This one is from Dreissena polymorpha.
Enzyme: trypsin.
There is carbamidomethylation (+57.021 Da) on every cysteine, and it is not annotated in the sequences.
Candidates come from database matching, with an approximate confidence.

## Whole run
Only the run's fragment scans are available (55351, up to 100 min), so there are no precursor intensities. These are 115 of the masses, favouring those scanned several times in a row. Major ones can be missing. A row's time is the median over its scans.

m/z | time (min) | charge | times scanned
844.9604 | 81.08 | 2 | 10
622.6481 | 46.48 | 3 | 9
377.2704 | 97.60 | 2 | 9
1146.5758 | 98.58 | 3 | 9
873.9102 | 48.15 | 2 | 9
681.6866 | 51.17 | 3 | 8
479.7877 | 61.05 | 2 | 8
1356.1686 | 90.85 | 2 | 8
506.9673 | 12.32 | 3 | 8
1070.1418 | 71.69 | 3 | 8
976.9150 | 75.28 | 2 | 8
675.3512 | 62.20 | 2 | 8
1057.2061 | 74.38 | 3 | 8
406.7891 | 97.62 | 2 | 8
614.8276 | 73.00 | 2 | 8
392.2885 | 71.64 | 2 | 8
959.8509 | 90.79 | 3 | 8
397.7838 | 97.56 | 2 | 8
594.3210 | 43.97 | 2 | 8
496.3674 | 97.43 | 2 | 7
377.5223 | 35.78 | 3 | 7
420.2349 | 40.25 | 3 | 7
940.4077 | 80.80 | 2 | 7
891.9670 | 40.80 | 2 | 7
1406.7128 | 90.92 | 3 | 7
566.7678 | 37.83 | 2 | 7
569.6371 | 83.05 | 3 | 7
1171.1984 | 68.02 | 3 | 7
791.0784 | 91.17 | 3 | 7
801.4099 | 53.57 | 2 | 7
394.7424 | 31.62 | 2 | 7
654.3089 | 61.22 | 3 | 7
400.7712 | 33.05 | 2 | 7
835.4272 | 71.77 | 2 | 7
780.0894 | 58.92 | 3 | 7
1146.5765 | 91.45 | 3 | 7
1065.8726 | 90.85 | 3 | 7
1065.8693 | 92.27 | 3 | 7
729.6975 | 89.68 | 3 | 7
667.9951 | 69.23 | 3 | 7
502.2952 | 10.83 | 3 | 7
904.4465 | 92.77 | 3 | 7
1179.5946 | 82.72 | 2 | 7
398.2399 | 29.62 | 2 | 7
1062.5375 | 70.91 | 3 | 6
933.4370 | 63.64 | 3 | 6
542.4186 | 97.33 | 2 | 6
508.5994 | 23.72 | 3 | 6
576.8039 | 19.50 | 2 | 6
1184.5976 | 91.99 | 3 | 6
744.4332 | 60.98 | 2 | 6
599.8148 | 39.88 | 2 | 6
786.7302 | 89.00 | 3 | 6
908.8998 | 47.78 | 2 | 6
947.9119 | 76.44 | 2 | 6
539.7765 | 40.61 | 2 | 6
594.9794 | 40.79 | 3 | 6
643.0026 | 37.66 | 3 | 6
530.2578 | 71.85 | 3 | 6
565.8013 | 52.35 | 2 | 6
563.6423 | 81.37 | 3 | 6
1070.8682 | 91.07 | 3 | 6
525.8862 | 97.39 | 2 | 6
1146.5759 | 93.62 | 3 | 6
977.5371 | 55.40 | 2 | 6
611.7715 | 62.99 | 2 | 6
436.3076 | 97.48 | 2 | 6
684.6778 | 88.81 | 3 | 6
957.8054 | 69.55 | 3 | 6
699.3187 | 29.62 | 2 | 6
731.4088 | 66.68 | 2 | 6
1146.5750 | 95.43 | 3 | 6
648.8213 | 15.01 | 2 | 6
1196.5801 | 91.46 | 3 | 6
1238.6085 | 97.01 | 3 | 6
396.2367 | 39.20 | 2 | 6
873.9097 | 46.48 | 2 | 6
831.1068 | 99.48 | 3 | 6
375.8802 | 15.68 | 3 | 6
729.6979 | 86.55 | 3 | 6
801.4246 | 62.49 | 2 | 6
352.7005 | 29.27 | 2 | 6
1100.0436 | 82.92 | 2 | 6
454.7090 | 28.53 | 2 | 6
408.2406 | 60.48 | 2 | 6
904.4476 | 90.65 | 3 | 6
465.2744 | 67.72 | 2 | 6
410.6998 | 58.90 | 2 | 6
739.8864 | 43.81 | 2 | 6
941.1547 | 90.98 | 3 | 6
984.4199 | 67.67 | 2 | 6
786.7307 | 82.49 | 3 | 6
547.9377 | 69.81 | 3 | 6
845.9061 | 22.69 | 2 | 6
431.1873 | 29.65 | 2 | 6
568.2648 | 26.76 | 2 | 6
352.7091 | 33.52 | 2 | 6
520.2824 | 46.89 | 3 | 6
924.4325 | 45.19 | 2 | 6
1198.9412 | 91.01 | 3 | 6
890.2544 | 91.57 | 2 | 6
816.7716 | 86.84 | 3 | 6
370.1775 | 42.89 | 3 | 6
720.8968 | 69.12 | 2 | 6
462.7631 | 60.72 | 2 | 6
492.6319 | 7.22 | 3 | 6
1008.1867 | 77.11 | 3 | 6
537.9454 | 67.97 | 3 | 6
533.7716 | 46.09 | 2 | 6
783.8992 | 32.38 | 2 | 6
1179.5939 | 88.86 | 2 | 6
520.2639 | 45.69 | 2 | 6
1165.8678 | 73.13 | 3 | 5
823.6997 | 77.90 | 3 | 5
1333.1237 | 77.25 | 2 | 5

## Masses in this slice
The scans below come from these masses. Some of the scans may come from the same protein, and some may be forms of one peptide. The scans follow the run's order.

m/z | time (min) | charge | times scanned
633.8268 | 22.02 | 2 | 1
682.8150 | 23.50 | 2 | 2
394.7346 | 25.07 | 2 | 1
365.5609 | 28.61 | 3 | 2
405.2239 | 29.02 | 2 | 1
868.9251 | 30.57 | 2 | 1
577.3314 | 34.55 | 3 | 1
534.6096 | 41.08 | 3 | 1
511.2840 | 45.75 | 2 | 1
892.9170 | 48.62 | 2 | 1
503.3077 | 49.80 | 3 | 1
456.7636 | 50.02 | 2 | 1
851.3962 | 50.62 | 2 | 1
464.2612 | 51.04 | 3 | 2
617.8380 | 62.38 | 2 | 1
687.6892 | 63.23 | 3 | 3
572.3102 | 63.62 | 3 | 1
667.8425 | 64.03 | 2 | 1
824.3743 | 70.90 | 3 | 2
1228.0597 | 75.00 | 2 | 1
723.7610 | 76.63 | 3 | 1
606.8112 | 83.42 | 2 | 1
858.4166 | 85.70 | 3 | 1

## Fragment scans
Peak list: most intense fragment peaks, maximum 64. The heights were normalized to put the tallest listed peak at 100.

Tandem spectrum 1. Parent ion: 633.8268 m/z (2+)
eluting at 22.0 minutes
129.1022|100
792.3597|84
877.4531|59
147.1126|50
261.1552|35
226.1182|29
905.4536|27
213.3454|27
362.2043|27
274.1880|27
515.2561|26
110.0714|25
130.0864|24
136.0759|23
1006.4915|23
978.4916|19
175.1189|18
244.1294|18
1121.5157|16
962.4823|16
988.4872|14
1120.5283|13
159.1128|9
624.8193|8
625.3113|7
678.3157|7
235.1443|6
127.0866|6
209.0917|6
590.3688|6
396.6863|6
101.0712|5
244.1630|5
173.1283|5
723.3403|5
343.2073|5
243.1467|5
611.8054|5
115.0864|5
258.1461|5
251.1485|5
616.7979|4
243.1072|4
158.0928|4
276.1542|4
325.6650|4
Peak annotations:
147.1126: y1 +K
261.1552: y2 +N
362.2043: y3 +T
343.2073: b3 +SVR
515.2561: b5 +GD
678.3157: b6 +Y
792.3597: b7 +N
396.6863: b7++
905.4536: b8 +I
1006.4915: b9 +T
1120.5283: b10 +N
129.1022: y1-H2O
130.0864: y1-NH3
243.1467: y2-H2O
244.1294: y2-NH3
988.4872: b9-H2O
159.1128: a2
877.4531: a8
978.4916: a9
624.8193: parent-H2O++
625.3113: parent-NH3++
136.0759: Imm-Y
Leading candidate: SVRGDYNITNK, probability 99%
Source protein: Valine--tRNA ligase (DPMN_092184, A0A9D4R1F4)

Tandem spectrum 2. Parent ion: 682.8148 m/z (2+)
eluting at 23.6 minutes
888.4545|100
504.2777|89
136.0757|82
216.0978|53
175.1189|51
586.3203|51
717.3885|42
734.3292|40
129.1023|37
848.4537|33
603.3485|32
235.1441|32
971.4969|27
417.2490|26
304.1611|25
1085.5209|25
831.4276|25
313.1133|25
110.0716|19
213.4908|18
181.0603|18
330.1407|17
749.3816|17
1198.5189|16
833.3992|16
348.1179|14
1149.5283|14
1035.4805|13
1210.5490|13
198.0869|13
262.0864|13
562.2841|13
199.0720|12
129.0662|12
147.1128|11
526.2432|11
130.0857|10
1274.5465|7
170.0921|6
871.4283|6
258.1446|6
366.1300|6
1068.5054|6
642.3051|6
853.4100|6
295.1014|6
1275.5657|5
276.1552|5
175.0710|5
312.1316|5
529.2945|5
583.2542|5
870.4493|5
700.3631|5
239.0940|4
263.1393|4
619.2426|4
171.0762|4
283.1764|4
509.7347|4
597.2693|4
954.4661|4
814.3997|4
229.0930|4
Peak annotations:
175.1189: y1 +R
304.1611: y2 +E
417.2490: y3 +L
504.2777: y4 +S
603.3485: y5 +V
717.3885: y6 +N
831.4276: y7 +N
888.4545: y8 +G
1035.4805: y9 +M[Oxidation]
1149.5283: y10 +N
216.0978: b2 +TN
330.1407: b3 +N
586.3203: y5-NH3
700.3631: y6-NH3
814.3997: y7-NH3
870.4493: y8-H2O
871.4283: y8-NH3
971.4969: y9-CH4SO
509.7347: y9-NH3++
198.0869: b2-H2O
199.0720: b2-NH3
312.1316: b3-H2O
313.1133: b3-NH3
229.0930: int NN
262.0864: int NM[Oxidation]
Leading candidate: TNNM[Oxidation]GNNVSLER, probability 99%
Source protein: Large ribosomal subunit protein eL22 (DPMN_129218, A0A9D4K0B8)

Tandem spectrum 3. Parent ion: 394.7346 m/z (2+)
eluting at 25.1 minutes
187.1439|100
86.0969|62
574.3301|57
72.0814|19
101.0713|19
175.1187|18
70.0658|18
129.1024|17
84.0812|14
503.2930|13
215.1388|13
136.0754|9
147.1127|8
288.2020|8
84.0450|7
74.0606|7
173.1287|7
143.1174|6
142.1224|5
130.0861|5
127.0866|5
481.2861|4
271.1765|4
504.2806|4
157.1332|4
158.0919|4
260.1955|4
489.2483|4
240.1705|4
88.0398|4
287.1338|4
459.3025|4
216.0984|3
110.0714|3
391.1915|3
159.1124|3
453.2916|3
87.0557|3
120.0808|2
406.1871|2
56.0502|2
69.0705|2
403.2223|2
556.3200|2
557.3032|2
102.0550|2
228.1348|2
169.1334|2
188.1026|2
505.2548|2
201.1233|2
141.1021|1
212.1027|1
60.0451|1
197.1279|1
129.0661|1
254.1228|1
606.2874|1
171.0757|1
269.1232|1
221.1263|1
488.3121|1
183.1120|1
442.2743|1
Peak annotations:
175.1187: y1 +R
288.2020: y2 +I
503.2930: y4 +SQ
574.3301: y5 +A
215.1388: b2 +TI
158.0919: y1-NH3
271.1765: y2-NH3
556.3200: y5-H2O
557.3032: y5-NH3
197.1279: b2-H2O
74.0606: a1
187.1439: a2
188.1026: int SQ-CO
216.0984: int SQ
269.1232: int ASQ-H2O
287.1338: int ASQ
60.0451: Imm-S
84.0450: Imm-Q-NH3
86.0969: Imm-L/I
101.0713: Imm-Q
Leading candidate: TIASQIR, probability 60%
Source protein: Vesicle-associated membrane protein 7 (DPMN_108454, A0A9D4QL02), if the peptide is right

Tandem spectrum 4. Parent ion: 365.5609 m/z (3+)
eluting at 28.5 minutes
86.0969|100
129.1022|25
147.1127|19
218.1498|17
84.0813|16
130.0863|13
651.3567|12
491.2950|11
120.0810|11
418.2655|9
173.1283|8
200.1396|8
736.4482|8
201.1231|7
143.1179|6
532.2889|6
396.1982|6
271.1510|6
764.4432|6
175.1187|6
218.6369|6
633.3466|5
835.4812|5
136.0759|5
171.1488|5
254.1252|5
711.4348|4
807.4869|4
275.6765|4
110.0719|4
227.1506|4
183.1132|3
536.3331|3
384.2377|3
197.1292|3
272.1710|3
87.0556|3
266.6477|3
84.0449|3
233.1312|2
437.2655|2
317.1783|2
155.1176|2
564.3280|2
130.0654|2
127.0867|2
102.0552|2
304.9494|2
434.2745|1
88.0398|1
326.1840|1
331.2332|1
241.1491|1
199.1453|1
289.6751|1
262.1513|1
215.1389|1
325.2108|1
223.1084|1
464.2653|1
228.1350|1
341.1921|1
Peak annotations:
147.1127: y1 +K
218.1498: y2 +A
331.2332: y3 +I
418.2655: y4 +S
711.4348: y7 +PPV
434.2745: y8++ +R
491.2950: y9++ +N
228.1350: b2 +IN
384.2377: b3 +R
241.1491: b4++ +P
289.6751: b5++ +P
764.4432: b7 +VS
129.1022: y1-H2O
130.0863: y1-NH3
201.1231: y2-NH3
464.2653: b4-NH3
200.1396: a2
736.4482: a7
197.1292: int PV
271.1510: int NR
84.0813: Imm-K-NH3
86.0969: Imm-L/I
87.0556: Imm-N
Leading candidate: INRPPVSIAK, probability 99%
Source protein: Large ribosomal subunit protein uL15/eL18 domain-containing protein (DPMN_035853, A0A9D4MBF6)

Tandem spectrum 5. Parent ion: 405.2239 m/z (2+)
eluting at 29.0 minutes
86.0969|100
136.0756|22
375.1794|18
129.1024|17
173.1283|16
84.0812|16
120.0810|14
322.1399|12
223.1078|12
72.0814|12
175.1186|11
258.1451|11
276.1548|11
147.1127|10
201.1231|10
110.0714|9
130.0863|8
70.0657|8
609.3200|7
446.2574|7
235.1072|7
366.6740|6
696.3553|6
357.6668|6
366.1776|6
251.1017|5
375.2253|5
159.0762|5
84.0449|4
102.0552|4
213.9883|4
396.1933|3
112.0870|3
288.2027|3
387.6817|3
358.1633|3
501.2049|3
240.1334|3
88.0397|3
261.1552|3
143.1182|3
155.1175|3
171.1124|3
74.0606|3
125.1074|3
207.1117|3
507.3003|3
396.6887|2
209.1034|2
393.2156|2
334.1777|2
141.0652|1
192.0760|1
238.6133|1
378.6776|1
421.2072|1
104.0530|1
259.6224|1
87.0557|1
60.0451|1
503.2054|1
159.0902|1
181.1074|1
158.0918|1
Peak annotations:
147.1127: y1 +K
276.1548: y2 +E
375.2253: y3 +V
446.2574: y4 +A
609.3200: y5 +Y
696.3553: y6 +S
201.1231: b2 +LS
129.1024: y1-H2O
130.0863: y1-NH3
258.1451: y2-H2O
173.1283: a2
143.1182: int AV-CO
171.1124: int AV
207.1117: int YA-CO
223.1078: int SY-CO
235.1072: int YA
251.1017: int SY
322.1399: int SYA
334.1777: int YAV
421.2072: int SYAV
60.0451: Imm-S
72.0814: Imm-V
84.0449: Imm-E-H2O
84.0812: Imm-K-NH3
86.0969: Imm-L/I
102.0552: Imm-E
136.0756: Imm-Y
Leading candidate: LSYAVEK, probability 99%
Source protein: Valine--tRNA ligase (DPMN_092184, A0A9D4R1F4)

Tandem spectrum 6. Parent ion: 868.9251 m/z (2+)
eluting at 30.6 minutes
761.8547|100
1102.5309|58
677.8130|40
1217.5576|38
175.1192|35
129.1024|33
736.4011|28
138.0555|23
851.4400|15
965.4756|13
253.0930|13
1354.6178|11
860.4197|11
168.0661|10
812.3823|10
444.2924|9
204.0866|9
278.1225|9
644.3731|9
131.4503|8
Peak annotations:
175.1192: y1 +R
444.2924: y4 +VGL
736.4011: y6 +YE
965.4756: y8 +ND
1102.5309: y9 +H
1217.5576: y10 +D
1354.6178: y11 +H
677.8130: y11++
761.8547: y13++ +PA
812.3823: y14++ +T
253.0930: int HD
Leading candidate: ITPAHDHNDYEVGLR, probability 99%
Source protein: Valine--tRNA ligase (DPMN_092184, A0A9D4R1F4)

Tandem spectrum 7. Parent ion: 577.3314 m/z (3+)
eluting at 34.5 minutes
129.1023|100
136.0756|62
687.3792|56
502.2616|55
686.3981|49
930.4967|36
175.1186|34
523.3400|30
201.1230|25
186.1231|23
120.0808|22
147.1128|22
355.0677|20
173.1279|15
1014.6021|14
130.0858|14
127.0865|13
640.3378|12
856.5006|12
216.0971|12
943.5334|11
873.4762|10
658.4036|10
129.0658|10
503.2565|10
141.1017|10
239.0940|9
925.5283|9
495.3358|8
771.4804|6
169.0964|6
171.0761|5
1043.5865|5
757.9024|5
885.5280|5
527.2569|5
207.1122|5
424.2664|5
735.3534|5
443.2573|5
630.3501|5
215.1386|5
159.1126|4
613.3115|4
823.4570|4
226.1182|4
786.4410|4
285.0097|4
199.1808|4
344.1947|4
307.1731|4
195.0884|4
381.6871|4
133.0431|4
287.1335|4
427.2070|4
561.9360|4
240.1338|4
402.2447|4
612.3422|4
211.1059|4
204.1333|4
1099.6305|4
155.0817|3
Peak annotations:
175.1186: y1 +R
502.2616: y4 +PTE
630.3501: y5 +K
687.3792: y6 +G
344.1947: y6++
786.4410: y7 +V
873.4762: y8 +S
930.4967: y9 +G
1043.5865: y10 +I
424.2664: b4
523.3400: b5 +V
686.3981: b6 +Y
856.5006: b8 +IG
943.5334: b9 +S
1099.6305: b11 +VG
287.1335: y2-NH3
612.3422: y5-H2O
307.1731: y5-NH3++
925.5283: b9-H2O
658.4036: a6
141.1017: int PA-CO
169.0964: int PA
186.1231: int GK
136.0756: Imm-Y
Leading candidate: RPAVVYIGSVGKPTER via the M+1 peak, probability 99%
Source protein: Probable ATP-dependent RNA helicase DDX23 (DPMN_064711, A0A9D4CCQ5)

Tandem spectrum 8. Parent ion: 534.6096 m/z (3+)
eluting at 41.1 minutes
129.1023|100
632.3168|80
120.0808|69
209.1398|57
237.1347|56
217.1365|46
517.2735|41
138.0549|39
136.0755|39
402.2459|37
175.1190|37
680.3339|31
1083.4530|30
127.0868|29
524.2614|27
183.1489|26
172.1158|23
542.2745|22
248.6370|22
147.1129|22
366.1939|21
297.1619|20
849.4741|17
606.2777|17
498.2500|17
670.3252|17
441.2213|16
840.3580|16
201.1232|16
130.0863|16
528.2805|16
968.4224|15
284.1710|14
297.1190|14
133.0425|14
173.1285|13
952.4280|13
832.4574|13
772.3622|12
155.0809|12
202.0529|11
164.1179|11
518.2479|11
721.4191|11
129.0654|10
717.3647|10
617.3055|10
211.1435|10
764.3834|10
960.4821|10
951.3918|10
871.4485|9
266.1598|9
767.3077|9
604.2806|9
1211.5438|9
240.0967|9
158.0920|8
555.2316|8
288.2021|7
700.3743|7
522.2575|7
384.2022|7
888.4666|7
Peak annotations:
175.1190: y1 +R
632.3168: y5
366.1939: y6++ +V
528.2805: b5
772.3622: b7 +PM[Oxidation]
871.4485: b8 +V
158.0920: y1-NH3
518.2479: y4-NH3
960.4821: y8-NH3
764.3834: y13-NH3++
133.0425: Imm-C(cam)
Leading candidate: GKLDNPM[Oxidation]VVPICSR, probability 90%
Source protein: Valine--tRNA ligase (DPMN_092184, A0A9D4R1F4)

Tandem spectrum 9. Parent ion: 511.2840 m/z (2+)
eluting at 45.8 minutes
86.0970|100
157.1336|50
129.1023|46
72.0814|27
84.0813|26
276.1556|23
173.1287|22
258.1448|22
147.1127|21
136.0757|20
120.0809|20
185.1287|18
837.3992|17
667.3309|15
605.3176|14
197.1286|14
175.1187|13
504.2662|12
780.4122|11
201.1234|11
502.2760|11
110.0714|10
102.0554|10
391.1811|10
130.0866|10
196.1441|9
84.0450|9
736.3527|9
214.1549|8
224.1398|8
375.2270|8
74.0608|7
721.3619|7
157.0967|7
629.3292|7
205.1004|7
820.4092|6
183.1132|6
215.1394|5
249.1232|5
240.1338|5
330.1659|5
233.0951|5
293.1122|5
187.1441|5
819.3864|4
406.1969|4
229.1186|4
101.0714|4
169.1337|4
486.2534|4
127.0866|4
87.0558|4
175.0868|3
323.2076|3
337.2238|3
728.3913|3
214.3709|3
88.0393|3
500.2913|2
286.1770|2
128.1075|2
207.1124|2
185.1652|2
Peak annotations:
147.1127: y1 +K
276.1556: y2 +E
375.2270: y3 +V
504.2662: y4 +E
667.3309: y5 +Y
780.4122: y6 +L
129.1023: y1-H2O
130.0866: y1-NH3
258.1448: y2-H2O
486.2534: y4-H2O
224.1398: b2-H2O
337.2238: b3-H2O
500.2913: b4-H2O
629.3292: b5-H2O
728.3913: b6-H2O
101.0714: a1
214.1549: a2
502.2760: parent-H2O++
201.1234: int EV-CO
229.1186: int EV
293.1122: int YE
406.1969: int LYE
72.0814: Imm-V
84.0450: Imm-E-H2O
84.0813: Imm-K-NH3
86.0970: Imm-L/I
102.0554: Imm-E
136.0757: Imm-Y
Leading candidate: QLLYEVEK, probability 99%
Source protein: Src kinase-associated phosphoprotein 2 (DPMN_081584, A0A9D3Y668)
Likely also present: ALTMTLDEK [z=2] - b2 185.1287, b3 286.1770, y3 391.1811, y5 605.3176, y6 736.3527, y7 837.3992

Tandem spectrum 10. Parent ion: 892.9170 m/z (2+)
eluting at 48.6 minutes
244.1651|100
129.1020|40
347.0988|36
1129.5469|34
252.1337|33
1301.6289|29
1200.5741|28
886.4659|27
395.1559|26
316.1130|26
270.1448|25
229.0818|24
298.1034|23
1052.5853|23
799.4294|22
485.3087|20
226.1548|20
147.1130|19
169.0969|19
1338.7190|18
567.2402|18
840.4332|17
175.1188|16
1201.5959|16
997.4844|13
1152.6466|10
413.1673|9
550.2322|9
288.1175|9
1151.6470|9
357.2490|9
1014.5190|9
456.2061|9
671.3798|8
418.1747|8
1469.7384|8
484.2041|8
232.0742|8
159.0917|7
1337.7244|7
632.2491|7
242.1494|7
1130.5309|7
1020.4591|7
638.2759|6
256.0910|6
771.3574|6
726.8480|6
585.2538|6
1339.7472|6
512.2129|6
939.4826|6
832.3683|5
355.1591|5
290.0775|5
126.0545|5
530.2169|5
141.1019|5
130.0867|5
Peak annotations:
147.1130: y1 +K
244.1651: y2 +P
357.2490: y3 +L
485.3087: y5 +GA
671.3798: y7 +GE
799.4294: y9 +GA
886.4659: y10 +S
1014.5190: y11 +Q
1129.5469: y12 +D
1200.5741: y13 +A
1301.6289: y14 +T
1469.7384: y16 +PA
229.0818: b2 +[Acetyl]-AD
316.1130: b3 +S
413.1673: b4 +P
484.2041: b5 +A
585.2538: b6 +T
129.1020: y1-H2O
130.0867: y1-NH3
226.1548: y2-H2O
997.4844: y11-NH3
726.8480: y16-NH3++
298.1034: b3-H2O
395.1559: b4-H2O
567.2402: b6-H2O
638.2759: b7-H2O
288.1175: a3
456.2061: a5
141.1019: int PA-CO
169.0969: int PA
242.1494: int GAL
252.1337: int PAT-H2O
270.1448: int PAT
Leading candidate: [Acetyl]-ADSPATADQSGAGEGALPK, probability 99%
Source protein: Valine--tRNA ligase (DPMN_092184, A0A9D4R1F4)

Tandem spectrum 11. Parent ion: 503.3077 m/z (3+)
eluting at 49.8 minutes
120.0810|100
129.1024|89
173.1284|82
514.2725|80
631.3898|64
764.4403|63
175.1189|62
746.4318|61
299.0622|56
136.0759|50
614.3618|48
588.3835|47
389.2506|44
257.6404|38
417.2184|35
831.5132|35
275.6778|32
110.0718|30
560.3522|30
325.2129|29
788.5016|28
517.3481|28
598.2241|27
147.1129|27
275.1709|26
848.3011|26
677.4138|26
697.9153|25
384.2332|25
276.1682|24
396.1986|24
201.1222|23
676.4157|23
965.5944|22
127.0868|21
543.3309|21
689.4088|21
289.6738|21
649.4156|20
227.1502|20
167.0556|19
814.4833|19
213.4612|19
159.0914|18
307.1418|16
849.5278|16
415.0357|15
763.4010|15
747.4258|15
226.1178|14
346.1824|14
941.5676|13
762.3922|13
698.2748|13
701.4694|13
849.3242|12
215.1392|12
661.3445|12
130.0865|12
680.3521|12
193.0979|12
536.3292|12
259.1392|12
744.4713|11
Relative to scan 4, this peptide measures about 413.24 Da heavier. Shared peaks include that scan's b3, b5++ and b7. Moved by the same mass, divided by the ion's charge: scan 4's y1 to 560.3522 (y4 here), y2 to 631.3898 (y5 here), y3 to 744.4713 (y6 here), y4 to 831.5132 (y7 here), y9++ to 697.9153 (y12++ here).
Peak annotations:
175.1189: y1 +R
276.1682: y2 +T
389.2506: y3 +L
560.3522: y4 +K[Carbamyl]
631.3898: y5 +A
744.4713: y6 +I
831.5132: y7 +S
697.9153: y12++
384.2332: b3 +INR
289.6738: b5++ +PP
677.4138: b6 +V
764.4403: b7 +S
259.1392: y2-NH3
543.3309: y4-NH3
614.3618: y5-NH3
814.4833: y7-NH3
689.4088: y12-NH3++
746.4318: b7-H2O
649.4156: a6
Leading candidate: INRPPVSIAK[Carbamyl]LTR, probability 90%
Source protein: Large ribosomal subunit protein uL15/eL18 domain-containing protein (DPMN_035853, A0A9D4MBF6)

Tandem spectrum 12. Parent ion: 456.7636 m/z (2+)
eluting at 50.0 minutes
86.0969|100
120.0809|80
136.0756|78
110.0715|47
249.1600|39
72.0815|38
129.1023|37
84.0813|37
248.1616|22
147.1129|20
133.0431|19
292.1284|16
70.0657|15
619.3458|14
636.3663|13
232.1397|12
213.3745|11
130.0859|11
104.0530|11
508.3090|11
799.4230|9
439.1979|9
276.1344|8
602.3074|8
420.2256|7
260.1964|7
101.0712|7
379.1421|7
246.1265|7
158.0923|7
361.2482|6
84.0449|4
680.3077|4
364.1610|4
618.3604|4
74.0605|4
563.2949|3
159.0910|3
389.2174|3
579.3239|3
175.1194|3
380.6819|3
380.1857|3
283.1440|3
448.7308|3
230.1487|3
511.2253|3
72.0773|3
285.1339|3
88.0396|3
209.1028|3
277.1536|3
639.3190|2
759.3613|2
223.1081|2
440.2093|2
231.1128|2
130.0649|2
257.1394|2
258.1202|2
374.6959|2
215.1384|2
Peak annotations:
147.1129: y1 +K
248.1616: y2 +T
361.2482: y3 +I
508.3090: y4 +F
636.3663: y5 +Q
799.4230: y6 +Y
277.1536: b2 +LY
129.1023: y1-H2O
130.0859: y1-NH3
230.1487: y2-H2O
618.3604: y5-H2O
619.3458: y5-NH3
249.1600: a2
215.1384: int IT
276.1344: int QF
292.1284: int YQ
389.2174: int QFI
439.1979: int YQF
74.0605: Imm-T
84.0449: Imm-Q-NH3
84.0813: Imm-K-NH3
86.0969: Imm-L/I
101.0712: Imm-Q
120.0809: Imm-F
136.0756: Imm-Y
Leading candidate: LYQFITK, probability 99%
Source protein: Src kinase-associated phosphoprotein 2 (DPMN_081584, A0A9D3Y668)

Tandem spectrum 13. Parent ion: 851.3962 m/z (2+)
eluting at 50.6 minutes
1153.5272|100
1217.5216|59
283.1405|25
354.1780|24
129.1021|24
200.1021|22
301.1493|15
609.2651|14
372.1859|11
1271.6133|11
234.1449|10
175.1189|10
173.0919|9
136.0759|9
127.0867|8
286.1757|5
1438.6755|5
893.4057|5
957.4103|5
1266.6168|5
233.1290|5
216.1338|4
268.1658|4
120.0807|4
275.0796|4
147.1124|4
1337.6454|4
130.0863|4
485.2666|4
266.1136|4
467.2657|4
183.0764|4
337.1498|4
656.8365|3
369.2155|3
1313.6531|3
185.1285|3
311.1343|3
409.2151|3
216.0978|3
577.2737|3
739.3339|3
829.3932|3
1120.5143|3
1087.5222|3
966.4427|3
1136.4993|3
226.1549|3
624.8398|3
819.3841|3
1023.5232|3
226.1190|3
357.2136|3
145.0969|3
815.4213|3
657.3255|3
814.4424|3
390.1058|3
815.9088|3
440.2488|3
Peak annotations:
175.1189: y1 +R
409.2151: y3 +FS
739.3339: y6 +NSE
957.4103: y8 +AM[Oxidation]
1217.5216: y10 +PY
609.2651: y10++
200.1021: b2 +AQ
301.1493: b3 +T
372.1859: b4 +A
485.2666: b5 +L
893.4057: y8-CH4SO
1153.5272: y10-CH4SO
1337.6454: y12-CH4SO
183.0764: b2-NH3
283.1405: b3-H2O
354.1780: b4-H2O
145.0969: int TA-CO
173.0919: int TA
185.1285: int AL
268.1658: int TAL-H2O
286.1757: int TAL
120.0807: Imm-F
136.0759: Imm-Y
Leading candidate: AQTALPYAM[Oxidation]NSEFSR, probability 99%
Source protein: Vesicle-associated membrane protein 7 (DPMN_108454, A0A9D4QL02)

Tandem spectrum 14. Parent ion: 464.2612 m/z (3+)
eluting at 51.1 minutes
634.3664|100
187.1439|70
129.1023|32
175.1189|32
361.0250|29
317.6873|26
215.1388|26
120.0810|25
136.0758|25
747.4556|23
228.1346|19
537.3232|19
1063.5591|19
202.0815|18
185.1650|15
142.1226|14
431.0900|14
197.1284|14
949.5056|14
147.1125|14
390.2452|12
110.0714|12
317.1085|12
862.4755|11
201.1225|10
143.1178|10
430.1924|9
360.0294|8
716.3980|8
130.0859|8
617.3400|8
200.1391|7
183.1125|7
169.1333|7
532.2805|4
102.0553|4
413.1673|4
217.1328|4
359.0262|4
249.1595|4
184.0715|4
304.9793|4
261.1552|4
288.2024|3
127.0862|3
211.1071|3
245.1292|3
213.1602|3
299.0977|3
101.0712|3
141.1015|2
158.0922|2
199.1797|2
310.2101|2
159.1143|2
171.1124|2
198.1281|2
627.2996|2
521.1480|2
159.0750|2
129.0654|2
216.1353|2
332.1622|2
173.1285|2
Peak annotations:
175.1189: y1 +R
390.2452: y3 +SK
634.3664: y5 +PF
317.6873: y5++
747.4556: y6 +I
862.4755: y7 +D
949.5056: y8 +S
1063.5591: y9 +N
532.2805: y9++
215.1388: b2 +IT
158.0922: y1-NH3
617.3400: y5-NH3
197.1284: b2-H2O
310.2101: b3-H2O
627.2996: b6-NH3
187.1439: a2
184.0715: int NS-H2O
200.1391: int LN-CO
202.0815: int NS
216.1353: int SK
217.1328: int PF-CO
228.1346: int LN
245.1292: int PF
299.0977: int NSD-H2O
317.1085: int NSD
332.1622: int PFS
430.1924: int LNSD
120.0810: Imm-F
Leading candidate: ITLNSDIPFSKR, probability 99%
Source protein: Large ribosomal subunit protein eL22 (DPMN_129218, A0A9D4K0B8)

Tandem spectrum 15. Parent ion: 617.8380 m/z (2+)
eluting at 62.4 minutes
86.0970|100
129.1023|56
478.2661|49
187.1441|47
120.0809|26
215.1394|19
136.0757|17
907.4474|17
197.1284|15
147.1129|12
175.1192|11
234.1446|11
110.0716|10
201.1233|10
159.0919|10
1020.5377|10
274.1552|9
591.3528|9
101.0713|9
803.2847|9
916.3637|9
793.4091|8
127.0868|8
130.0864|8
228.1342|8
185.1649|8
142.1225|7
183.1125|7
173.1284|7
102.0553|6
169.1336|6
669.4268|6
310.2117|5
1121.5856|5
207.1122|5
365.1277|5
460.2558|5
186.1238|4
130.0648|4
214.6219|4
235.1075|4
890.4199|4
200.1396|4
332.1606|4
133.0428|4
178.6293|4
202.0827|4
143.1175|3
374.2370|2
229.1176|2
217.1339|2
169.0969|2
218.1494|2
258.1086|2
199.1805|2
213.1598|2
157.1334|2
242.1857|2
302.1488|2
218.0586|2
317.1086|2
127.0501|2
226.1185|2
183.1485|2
Against scan 14, the neutral mass is about 156.10 Da lighter. Shared peaks include scan 14's b2. Moved by the same mass: scan 14's y3 to 234.1446 (y2 here), y5 to 478.2661 (y4 here), y6 to 591.3528 (y5 here), y8 to 793.4091 (y7 here), y9 to 907.4474 (y8 here).
Peak annotations:
147.1129: y1 +K
234.1446: y2 +S
478.2661: y4 +PF
591.3528: y5 +I
793.4091: y7 +SD
907.4474: y8 +N
1020.5377: y9 +L
1121.5856: y10 +T
215.1394: b2 +IT
129.1023: y1-H2O
130.0864: y1-NH3
460.2558: y4-H2O
890.4199: y8-NH3
197.1284: b2-H2O
310.2117: b3-H2O
187.1441: a2
200.1396: int LN-CO
201.1233: int DI-CO
202.0827: int NS
207.1122: int FS-CO
228.1342: int LN
229.1176: int DI
235.1075: int FS
317.1086: int NSD
332.1606: int PFS
86.0970: Imm-L/I
120.0809: Imm-F
Leading candidate: ITLNSDIPFSK, probability 99%
Source protein: Large ribosomal subunit protein eL22 (DPMN_129218, A0A9D4K0B8)

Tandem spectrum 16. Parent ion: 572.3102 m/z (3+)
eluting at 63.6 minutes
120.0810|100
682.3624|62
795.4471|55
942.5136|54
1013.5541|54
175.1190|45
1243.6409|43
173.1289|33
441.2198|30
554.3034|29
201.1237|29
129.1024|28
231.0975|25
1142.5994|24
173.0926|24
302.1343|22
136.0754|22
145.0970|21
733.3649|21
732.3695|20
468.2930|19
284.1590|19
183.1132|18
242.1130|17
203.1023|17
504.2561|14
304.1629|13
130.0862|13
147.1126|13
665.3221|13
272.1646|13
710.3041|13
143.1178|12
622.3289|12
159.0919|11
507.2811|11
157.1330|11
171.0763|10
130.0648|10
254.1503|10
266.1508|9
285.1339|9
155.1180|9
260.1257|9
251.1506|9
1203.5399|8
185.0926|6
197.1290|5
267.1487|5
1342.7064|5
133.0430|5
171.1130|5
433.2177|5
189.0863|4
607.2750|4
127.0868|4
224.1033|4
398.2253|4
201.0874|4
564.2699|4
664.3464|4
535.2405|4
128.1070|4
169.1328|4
Peak annotations:
175.1190: y1 +R
304.1629: y2 +E
441.2198: y3 +H
554.3034: y4 +L
682.3624: y5 +Q
795.4471: y6 +I
398.2253: y6++
942.5136: y7 +F
1013.5541: y8 +A
507.2811: y8++
1142.5994: y9 +E
1243.6409: y10 +T
622.3289: y10++
1342.7064: y11 +V
201.1237: b2 +LS
664.3464: y5-H2O
183.1132: b2-H2O
284.1590: b3-H2O
173.1289: a2
143.1178: int AV-CO
145.0970: int TA-CO
171.0763: int ST-H2O
171.1130: int AV
173.0926: int TA
189.0863: int ST
201.0874: int EA
203.1023: int TE-CO
231.0975: int TE
242.1130: int STA-H2O
251.1506: int LH
260.1257: int STA
302.1343: int TEA
120.0810: Imm-F
Leading candidate: LSTAVTEAFIQLHER, probability 99%
Source protein: Valine--tRNA ligase (DPMN_092184, A0A9D4R1F4)

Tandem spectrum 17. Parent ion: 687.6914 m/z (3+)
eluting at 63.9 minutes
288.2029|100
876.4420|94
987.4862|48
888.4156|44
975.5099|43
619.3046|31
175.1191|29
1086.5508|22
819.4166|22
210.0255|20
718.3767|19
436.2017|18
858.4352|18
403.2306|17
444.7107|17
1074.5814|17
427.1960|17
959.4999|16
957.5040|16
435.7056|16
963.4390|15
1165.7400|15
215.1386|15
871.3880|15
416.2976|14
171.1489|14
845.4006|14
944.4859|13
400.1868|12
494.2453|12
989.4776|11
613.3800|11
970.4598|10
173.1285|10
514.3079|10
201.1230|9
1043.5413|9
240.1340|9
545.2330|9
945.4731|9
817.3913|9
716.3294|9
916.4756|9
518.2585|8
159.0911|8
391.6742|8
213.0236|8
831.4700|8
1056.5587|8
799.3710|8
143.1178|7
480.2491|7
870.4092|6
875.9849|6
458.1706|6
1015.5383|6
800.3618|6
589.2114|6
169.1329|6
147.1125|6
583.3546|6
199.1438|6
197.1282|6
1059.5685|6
Peak annotations:
175.1191: y1 +R
288.2029: y2 +L
403.2306: y3 +D
518.2585: y4 +D
619.3046: y5 +T
718.3767: y6 +V
819.4166: y7 +T
876.4420: y8 +G
975.5099: y9 +V
1074.5814: y10 +V
545.2330: b5
716.3294: b6 +K[Carbamyl]
817.3913: b7 +T
888.4156: b8 +A
444.7107: b8++
987.4862: b9 +V
494.2453: b9++
1086.5508: b10 +V
858.4352: y8-H2O
957.5040: y9-H2O
1056.5587: y10-H2O
799.3710: b7-H2O
800.3618: b7-NH3
400.1868: b7-H2O++
870.4092: b8-H2O
871.3880: b8-NH3
435.7056: b8-H2O++
436.2017: b8-NH3++
970.4598: b9-NH3
171.1489: int VV-CO
173.1285: int TV-CO
199.1438: int VV
201.1230: int TV
Leading candidate: SGREDK[Carbamyl]TAVVVGTVTDDLR, probability 90%
Source protein: Large ribosomal subunit protein uL15/eL18 domain-containing protein (DPMN_035853, A0A9D4MBF6)

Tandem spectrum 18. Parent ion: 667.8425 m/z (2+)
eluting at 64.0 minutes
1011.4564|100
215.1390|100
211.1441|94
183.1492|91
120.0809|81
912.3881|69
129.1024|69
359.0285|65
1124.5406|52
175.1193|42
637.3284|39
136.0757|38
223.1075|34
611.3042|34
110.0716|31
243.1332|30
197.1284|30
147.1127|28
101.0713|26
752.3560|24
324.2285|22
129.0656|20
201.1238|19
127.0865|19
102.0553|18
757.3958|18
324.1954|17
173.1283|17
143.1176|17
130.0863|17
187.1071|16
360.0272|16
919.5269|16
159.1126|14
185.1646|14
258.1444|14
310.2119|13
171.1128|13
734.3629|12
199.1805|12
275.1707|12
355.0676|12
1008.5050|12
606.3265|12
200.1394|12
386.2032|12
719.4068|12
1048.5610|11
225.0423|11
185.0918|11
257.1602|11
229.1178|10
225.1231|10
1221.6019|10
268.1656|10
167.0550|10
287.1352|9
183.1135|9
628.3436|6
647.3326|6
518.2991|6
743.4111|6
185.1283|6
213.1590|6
Peak annotations:
175.1193: y1 +R
637.3284: y5
752.3560: y6 +D
912.3881: y7 +C
1011.4564: y8 +V
1124.5406: y9 +I
1221.6019: y10 +P
611.3042: y10++
211.1441: b2 +LP
324.2285: b3 +I
287.1352: y2-NH3
386.2032: y3-NH3
183.1492: a2
185.1646: int IV-CO
201.1238: int VE-CO
213.1590: int IV
229.1178: int VE
310.2119: int PIV
102.0553: Imm-E
120.0809: Imm-F
Leading candidate: LPIVCDSFVER, probability 99%
Source protein: Valine--tRNA ligase (DPMN_092184, A0A9D4R1F4)

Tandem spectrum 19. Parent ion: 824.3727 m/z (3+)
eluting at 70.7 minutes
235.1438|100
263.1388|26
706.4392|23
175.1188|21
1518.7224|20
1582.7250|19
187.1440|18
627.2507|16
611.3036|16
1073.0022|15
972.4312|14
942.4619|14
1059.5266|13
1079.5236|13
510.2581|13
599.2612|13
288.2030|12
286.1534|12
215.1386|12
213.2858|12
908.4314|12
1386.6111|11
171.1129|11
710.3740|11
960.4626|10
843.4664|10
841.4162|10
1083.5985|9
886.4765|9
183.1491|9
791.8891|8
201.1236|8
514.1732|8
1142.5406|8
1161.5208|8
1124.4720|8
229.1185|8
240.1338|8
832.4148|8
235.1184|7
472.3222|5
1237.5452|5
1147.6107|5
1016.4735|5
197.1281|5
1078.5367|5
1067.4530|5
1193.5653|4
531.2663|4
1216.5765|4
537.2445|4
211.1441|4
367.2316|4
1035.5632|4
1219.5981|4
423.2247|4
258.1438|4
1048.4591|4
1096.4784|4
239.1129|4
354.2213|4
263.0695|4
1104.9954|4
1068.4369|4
Peak annotations:
423.2247: y3 +FEK
510.2581: y4 +S
611.3036: y5 +T
710.3740: y6 +V
972.4312: y8 +M[Oxidation]D
1142.5406: y10 +GI
1582.7250: y14
1048.4591: y18++
1104.9954: y19++ +L
263.1388: b2 +YV
1386.6111: b12
258.1438: y2-H2O
908.4314: y8-CH4SO
1078.5367: y10-CH4SO
1193.5653: y11-CH4SO
1073.0022: y19-CH4SO++
1096.4784: y19-NH3++
235.1438: a2
514.1732: int DCTH
Leading candidate: YVLDCTHPVEDGIM[Oxidation]DVTSFEK, probability 99%
Source protein: Large ribosomal subunit protein eL22 (DPMN_129218, A0A9D4K0B8)

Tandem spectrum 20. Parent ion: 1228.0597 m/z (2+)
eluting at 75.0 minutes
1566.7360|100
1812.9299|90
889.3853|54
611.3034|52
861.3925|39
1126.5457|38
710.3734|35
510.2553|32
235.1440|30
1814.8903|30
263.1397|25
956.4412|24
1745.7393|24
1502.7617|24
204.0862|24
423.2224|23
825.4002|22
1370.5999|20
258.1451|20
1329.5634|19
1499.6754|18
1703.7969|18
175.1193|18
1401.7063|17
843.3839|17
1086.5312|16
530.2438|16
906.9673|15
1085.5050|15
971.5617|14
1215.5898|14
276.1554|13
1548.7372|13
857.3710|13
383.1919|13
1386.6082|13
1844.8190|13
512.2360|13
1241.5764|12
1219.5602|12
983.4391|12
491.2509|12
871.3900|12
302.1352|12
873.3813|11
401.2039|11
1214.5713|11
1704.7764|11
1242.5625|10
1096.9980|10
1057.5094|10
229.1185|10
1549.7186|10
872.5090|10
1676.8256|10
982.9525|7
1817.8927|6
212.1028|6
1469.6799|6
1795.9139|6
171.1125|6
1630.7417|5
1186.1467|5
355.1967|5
Compared with scan 19, the neutral mass is about 15.99 Da lighter. Recurring here: scan 19's b2, b12, y3, y4, y5 and y6. Moved by the same mass, divided by the ion's charge: scan 19's y8 to 956.4412, y10 to 1126.5457, y14 to 1566.7360, y19++ to 1096.9980.
Peak annotations:
276.1554: y2 +EK
423.2224: y3 +F
510.2553: y4 +S
611.3034: y5 +T
710.3734: y6 +V
825.4002: y7 +D
956.4412: y8 +M
1126.5457: y10 +GI
1241.5764: y11 +D
1370.5999: y12 +E
1469.6799: y13 +V
1566.7360: y14 +P
1703.7969: y15 +H
982.9525: y17++ +CT
1096.9980: y19++ +LD
263.1397: b2 +YV
491.2509: b4 +LD
889.3853: b7 +CTH
1085.5050: b9 +PV
1329.5634: b11 +ED
1386.6082: b12 +G
1499.6754: b13 +I
1630.7417: b14 +M
1745.7393: b15 +D
873.3813: b15++
1844.8190: b16 +V
258.1451: y2-H2O
1548.7372: y14-H2O
1549.7186: y14-NH3
235.1440: a2
861.3925: a7
1057.5094: a9
1219.5602: parent-NH3++
171.1125: int GI
229.1185: int LD
Leading candidate: YVLDCTHPVEDGIMDVTSFEK, probability 99%
Source protein: Large ribosomal subunit protein eL22 (DPMN_129218, A0A9D4K0B8)

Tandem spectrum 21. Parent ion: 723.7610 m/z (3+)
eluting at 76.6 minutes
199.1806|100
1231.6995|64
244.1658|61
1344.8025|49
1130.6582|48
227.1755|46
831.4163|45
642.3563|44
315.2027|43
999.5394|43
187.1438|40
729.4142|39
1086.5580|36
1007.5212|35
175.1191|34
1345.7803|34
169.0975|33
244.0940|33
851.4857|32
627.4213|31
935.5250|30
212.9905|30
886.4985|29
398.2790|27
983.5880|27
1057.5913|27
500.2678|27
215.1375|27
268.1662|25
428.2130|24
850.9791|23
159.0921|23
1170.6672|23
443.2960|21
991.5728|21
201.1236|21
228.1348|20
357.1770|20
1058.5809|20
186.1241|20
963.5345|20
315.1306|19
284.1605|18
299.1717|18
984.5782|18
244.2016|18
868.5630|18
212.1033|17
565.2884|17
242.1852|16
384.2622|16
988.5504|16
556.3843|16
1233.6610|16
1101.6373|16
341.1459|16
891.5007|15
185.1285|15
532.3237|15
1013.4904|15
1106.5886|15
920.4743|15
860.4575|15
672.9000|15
Peak annotations:
244.1658: y2 +PK
315.2027: y3 +A
443.2960: y4 +K
556.3843: y5 +L
627.4213: y6 +A
868.5630: y8 +QL
983.5880: y9 +D
1130.6582: y10 +F
1231.6995: y11 +T
1344.8025: y12 +L
672.9000: y12++
850.9791: y16++
886.4985: y17++ +A
227.1755: b2 +IL
398.2790: b3 +K[Carbamyl]
963.5345: y18-NH3++
642.3563: b12-H2O++
199.1806: a2
244.0940: int GGE
315.1306: int AGGE
357.1770: int DQL
384.2622: int ALKA
428.2130: int DQLA
851.4857: y16++ 13C
Leading candidate: ILK[Carbamyl]AGGEILTFDQLALKAPK, probability 90%
Source protein: Large ribosomal subunit protein uL15/eL18 domain-containing protein (DPMN_035853, A0A9D4MBF6)

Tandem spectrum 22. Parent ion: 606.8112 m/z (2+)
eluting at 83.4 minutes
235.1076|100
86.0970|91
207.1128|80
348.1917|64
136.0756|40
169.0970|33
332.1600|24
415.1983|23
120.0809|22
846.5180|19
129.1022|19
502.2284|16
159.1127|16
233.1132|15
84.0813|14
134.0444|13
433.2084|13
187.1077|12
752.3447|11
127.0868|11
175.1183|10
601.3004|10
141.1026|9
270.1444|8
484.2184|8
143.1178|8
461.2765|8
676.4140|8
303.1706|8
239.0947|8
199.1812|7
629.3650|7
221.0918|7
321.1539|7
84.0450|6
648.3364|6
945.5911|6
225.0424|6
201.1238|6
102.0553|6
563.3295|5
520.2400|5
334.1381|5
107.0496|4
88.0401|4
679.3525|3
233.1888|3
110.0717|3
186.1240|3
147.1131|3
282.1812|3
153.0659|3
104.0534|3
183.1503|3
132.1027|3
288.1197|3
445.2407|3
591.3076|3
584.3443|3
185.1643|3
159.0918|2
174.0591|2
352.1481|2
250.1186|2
Peak annotations:
134.0444: y1 +D
233.1132: y2 +V
752.3447: y7
235.1076: b2 +SF
348.1917: b3 +L
461.2765: b4 +L
629.3650: b6 +PA
207.1128: a2
141.1026: int PA-CO
159.1127: int SV-CO
169.0970: int PA
187.1077: int SV
282.1812: int LPA
332.1600: int PAY
334.1381: int YTS-H2O
352.1481: int YTS
433.2084: int PAYT
445.2407: int LPAY
520.2400: int PAYTS
86.0970: Imm-L/I
88.0401: Imm-D
120.0809: Imm-F
136.0756: Imm-Y
Leading candidate: SFLLPAYTSVD, probability 99%
Source protein: Src kinase-associated phosphoprotein 2 (DPMN_081584, A0A9D3Y668)

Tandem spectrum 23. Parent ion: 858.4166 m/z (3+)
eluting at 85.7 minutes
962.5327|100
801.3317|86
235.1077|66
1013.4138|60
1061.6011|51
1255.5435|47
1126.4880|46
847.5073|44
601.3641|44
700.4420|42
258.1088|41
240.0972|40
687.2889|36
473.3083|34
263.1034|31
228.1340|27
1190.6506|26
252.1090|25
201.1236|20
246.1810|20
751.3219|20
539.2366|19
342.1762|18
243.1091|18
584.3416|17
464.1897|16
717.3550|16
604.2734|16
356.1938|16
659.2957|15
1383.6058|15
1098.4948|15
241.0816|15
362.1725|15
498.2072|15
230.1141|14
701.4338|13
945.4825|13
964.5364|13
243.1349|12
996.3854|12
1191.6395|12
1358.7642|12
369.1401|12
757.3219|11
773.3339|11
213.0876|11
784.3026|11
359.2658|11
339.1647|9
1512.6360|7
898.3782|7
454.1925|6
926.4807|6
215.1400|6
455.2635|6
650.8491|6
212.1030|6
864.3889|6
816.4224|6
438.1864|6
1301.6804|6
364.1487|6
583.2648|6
Peak annotations:
246.1810: y2 +VK
359.2658: y3 +I
473.3083: y4 +N
601.3641: y5 +Q
700.4420: y6 +V
847.5073: y7 +F
962.5327: y8 +D
1061.6011: y9 +V
1190.6506: y10 +E
263.1034: b2 +DF
364.1487: b3 +T
687.2889: b5 +WH
801.3317: b6 +N
898.3782: b7 +P
1013.4138: b8 +D
1126.4880: b9 +L
1255.5435: b10 +E
1383.6058: b11 +Q
1512.6360: b12 +E
584.3416: y5-NH3
1301.6804: y11-NH3
650.8491: y11-H2O++
784.3026: b6-NH3
996.3854: b8-NH3
498.2072: b8-H2O++
235.1077: a2
659.2957: a5
773.3339: a6
1098.4948: a9
212.1030: int NP
213.0876: int PD
215.1400: int LE-CO
228.1340: int VQ
230.1141: int EQ-CO
240.0972: int EQ-H2O
243.1091: int QN
243.1349: int LE
252.1090: int HN
258.1088: int EQ
342.1762: int VQN
356.1938: int QNI
362.1725: int VDF
438.1864: int WHN
455.2635: int VQNI
464.1897: int HNPD
539.2366: int TWHN
Leading candidate: DFTWHNPDLEQEVDFVQNIVK, probability 99%
Source protein: Valine--tRNA ligase (DPMN_092184, A0A9D4R1F4)

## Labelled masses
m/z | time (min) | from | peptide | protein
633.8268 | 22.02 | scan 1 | SVRGDYNITNK | Valine--tRNA ligase (A0A9D4R1F4)
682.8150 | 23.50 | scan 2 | TNNM[Oxidation]GNNVSLER | Large ribosomal subunit protein eL22 (A0A9D4K0B8)
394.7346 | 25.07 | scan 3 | TIASQIR (uncertain) | Vesicle-associated membrane protein 7 (A0A9D4QL02), if the peptide is right
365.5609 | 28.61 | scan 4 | INRPPVSIAK | Large ribosomal subunit protein uL15/eL18 domain-containing protein (A0A9D4MBF6)
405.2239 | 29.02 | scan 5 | LSYAVEK | Valine--tRNA ligase (A0A9D4R1F4)
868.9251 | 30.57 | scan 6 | ITPAHDHNDYEVGLR | Valine--tRNA ligase (A0A9D4R1F4)
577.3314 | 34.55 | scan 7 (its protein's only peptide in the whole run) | RPAVVYIGSVGKPTER via the M+1 peak | Probable ATP-dependent RNA helicase DDX23 (A0A9D4CCQ5) (rests on one peptide)
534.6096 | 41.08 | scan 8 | GKLDNPM[Oxidation]VVPICSR | Valine--tRNA ligase (A0A9D4R1F4)
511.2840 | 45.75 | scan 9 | QLLYEVEK | Src kinase-associated phosphoprotein 2 (A0A9D3Y668)
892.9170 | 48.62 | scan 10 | [Acetyl]-ADSPATADQSGAGEGALPK | Valine--tRNA ligase (A0A9D4R1F4)
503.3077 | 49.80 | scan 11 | INRPPVSIAK[Carbamyl]LTR | Large ribosomal subunit protein uL15/eL18 domain-containing protein (A0A9D4MBF6)
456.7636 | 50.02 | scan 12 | LYQFITK | Src kinase-associated phosphoprotein 2 (A0A9D3Y668)
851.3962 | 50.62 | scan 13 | AQTALPYAM[Oxidation]NSEFSR | Vesicle-associated membrane protein 7 (A0A9D4QL02)
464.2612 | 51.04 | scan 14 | ITLNSDIPFSKR | Large ribosomal subunit protein eL22 (A0A9D4K0B8)
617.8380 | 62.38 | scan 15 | ITLNSDIPFSK | Large ribosomal subunit protein eL22 (A0A9D4K0B8)
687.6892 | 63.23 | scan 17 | SGREDK[Carbamyl]TAVVVGTVTDDLR | Large ribosomal subunit protein uL15/eL18 domain-containing protein (A0A9D4MBF6)
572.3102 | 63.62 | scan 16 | LSTAVTEAFIQLHER | Valine--tRNA ligase (A0A9D4R1F4)
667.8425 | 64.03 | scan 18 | LPIVCDSFVER | Valine--tRNA ligase (A0A9D4R1F4)
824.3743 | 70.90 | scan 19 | YVLDCTHPVEDGIM[Oxidation]DVTSFEK | Large ribosomal subunit protein eL22 (A0A9D4K0B8)
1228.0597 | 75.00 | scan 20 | YVLDCTHPVEDGIMDVTSFEK | Large ribosomal subunit protein eL22 (A0A9D4K0B8)
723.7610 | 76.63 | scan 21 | ILK[Carbamyl]AGGEILTFDQLALKAPK | Large ribosomal subunit protein uL15/eL18 domain-containing protein (A0A9D4MBF6)
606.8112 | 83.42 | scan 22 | SFLLPAYTSVD | Src kinase-associated phosphoprotein 2 (A0A9D3Y668)
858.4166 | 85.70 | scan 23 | DFTWHNPDLEQEVDFVQNIVK | Valine--tRNA ligase (A0A9D4R1F4)

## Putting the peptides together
- Scans 1, 5, 6, 8, 10, 16, 18 and 23: 8 peptides of Valine--tRNA ligase (DPMN_092184, A0A9D4R1F4). These scans cover residues 2-20, 248-262, 368-378, 387-401, 447-460, 786-792, 891-911 and 915-925 of its 1059 residues.
- Scans 2, 14, 15, 19 and 20: 4 peptides of Large ribosomal subunit protein eL22 (DPMN_129218, A0A9D4K0B8). These scans cover residues 28-48, 60-71 and 76-87 of its 135 residues.
- Scans 4, 11, 17 and 21: 4 peptides of Large ribosomal subunit protein uL15/eL18 domain-containing protein (DPMN_035853, A0A9D4MBF6). These scans cover residues 56-68, 73-91 and 113-132 of its 188 residues.
- Scans 9, 12 and 22: 3 peptides of Src kinase-associated phosphoprotein 2 (DPMN_081584, A0A9D3Y668). These scans cover residues 8-15, 185-191 and 413-423 of its 423 residues.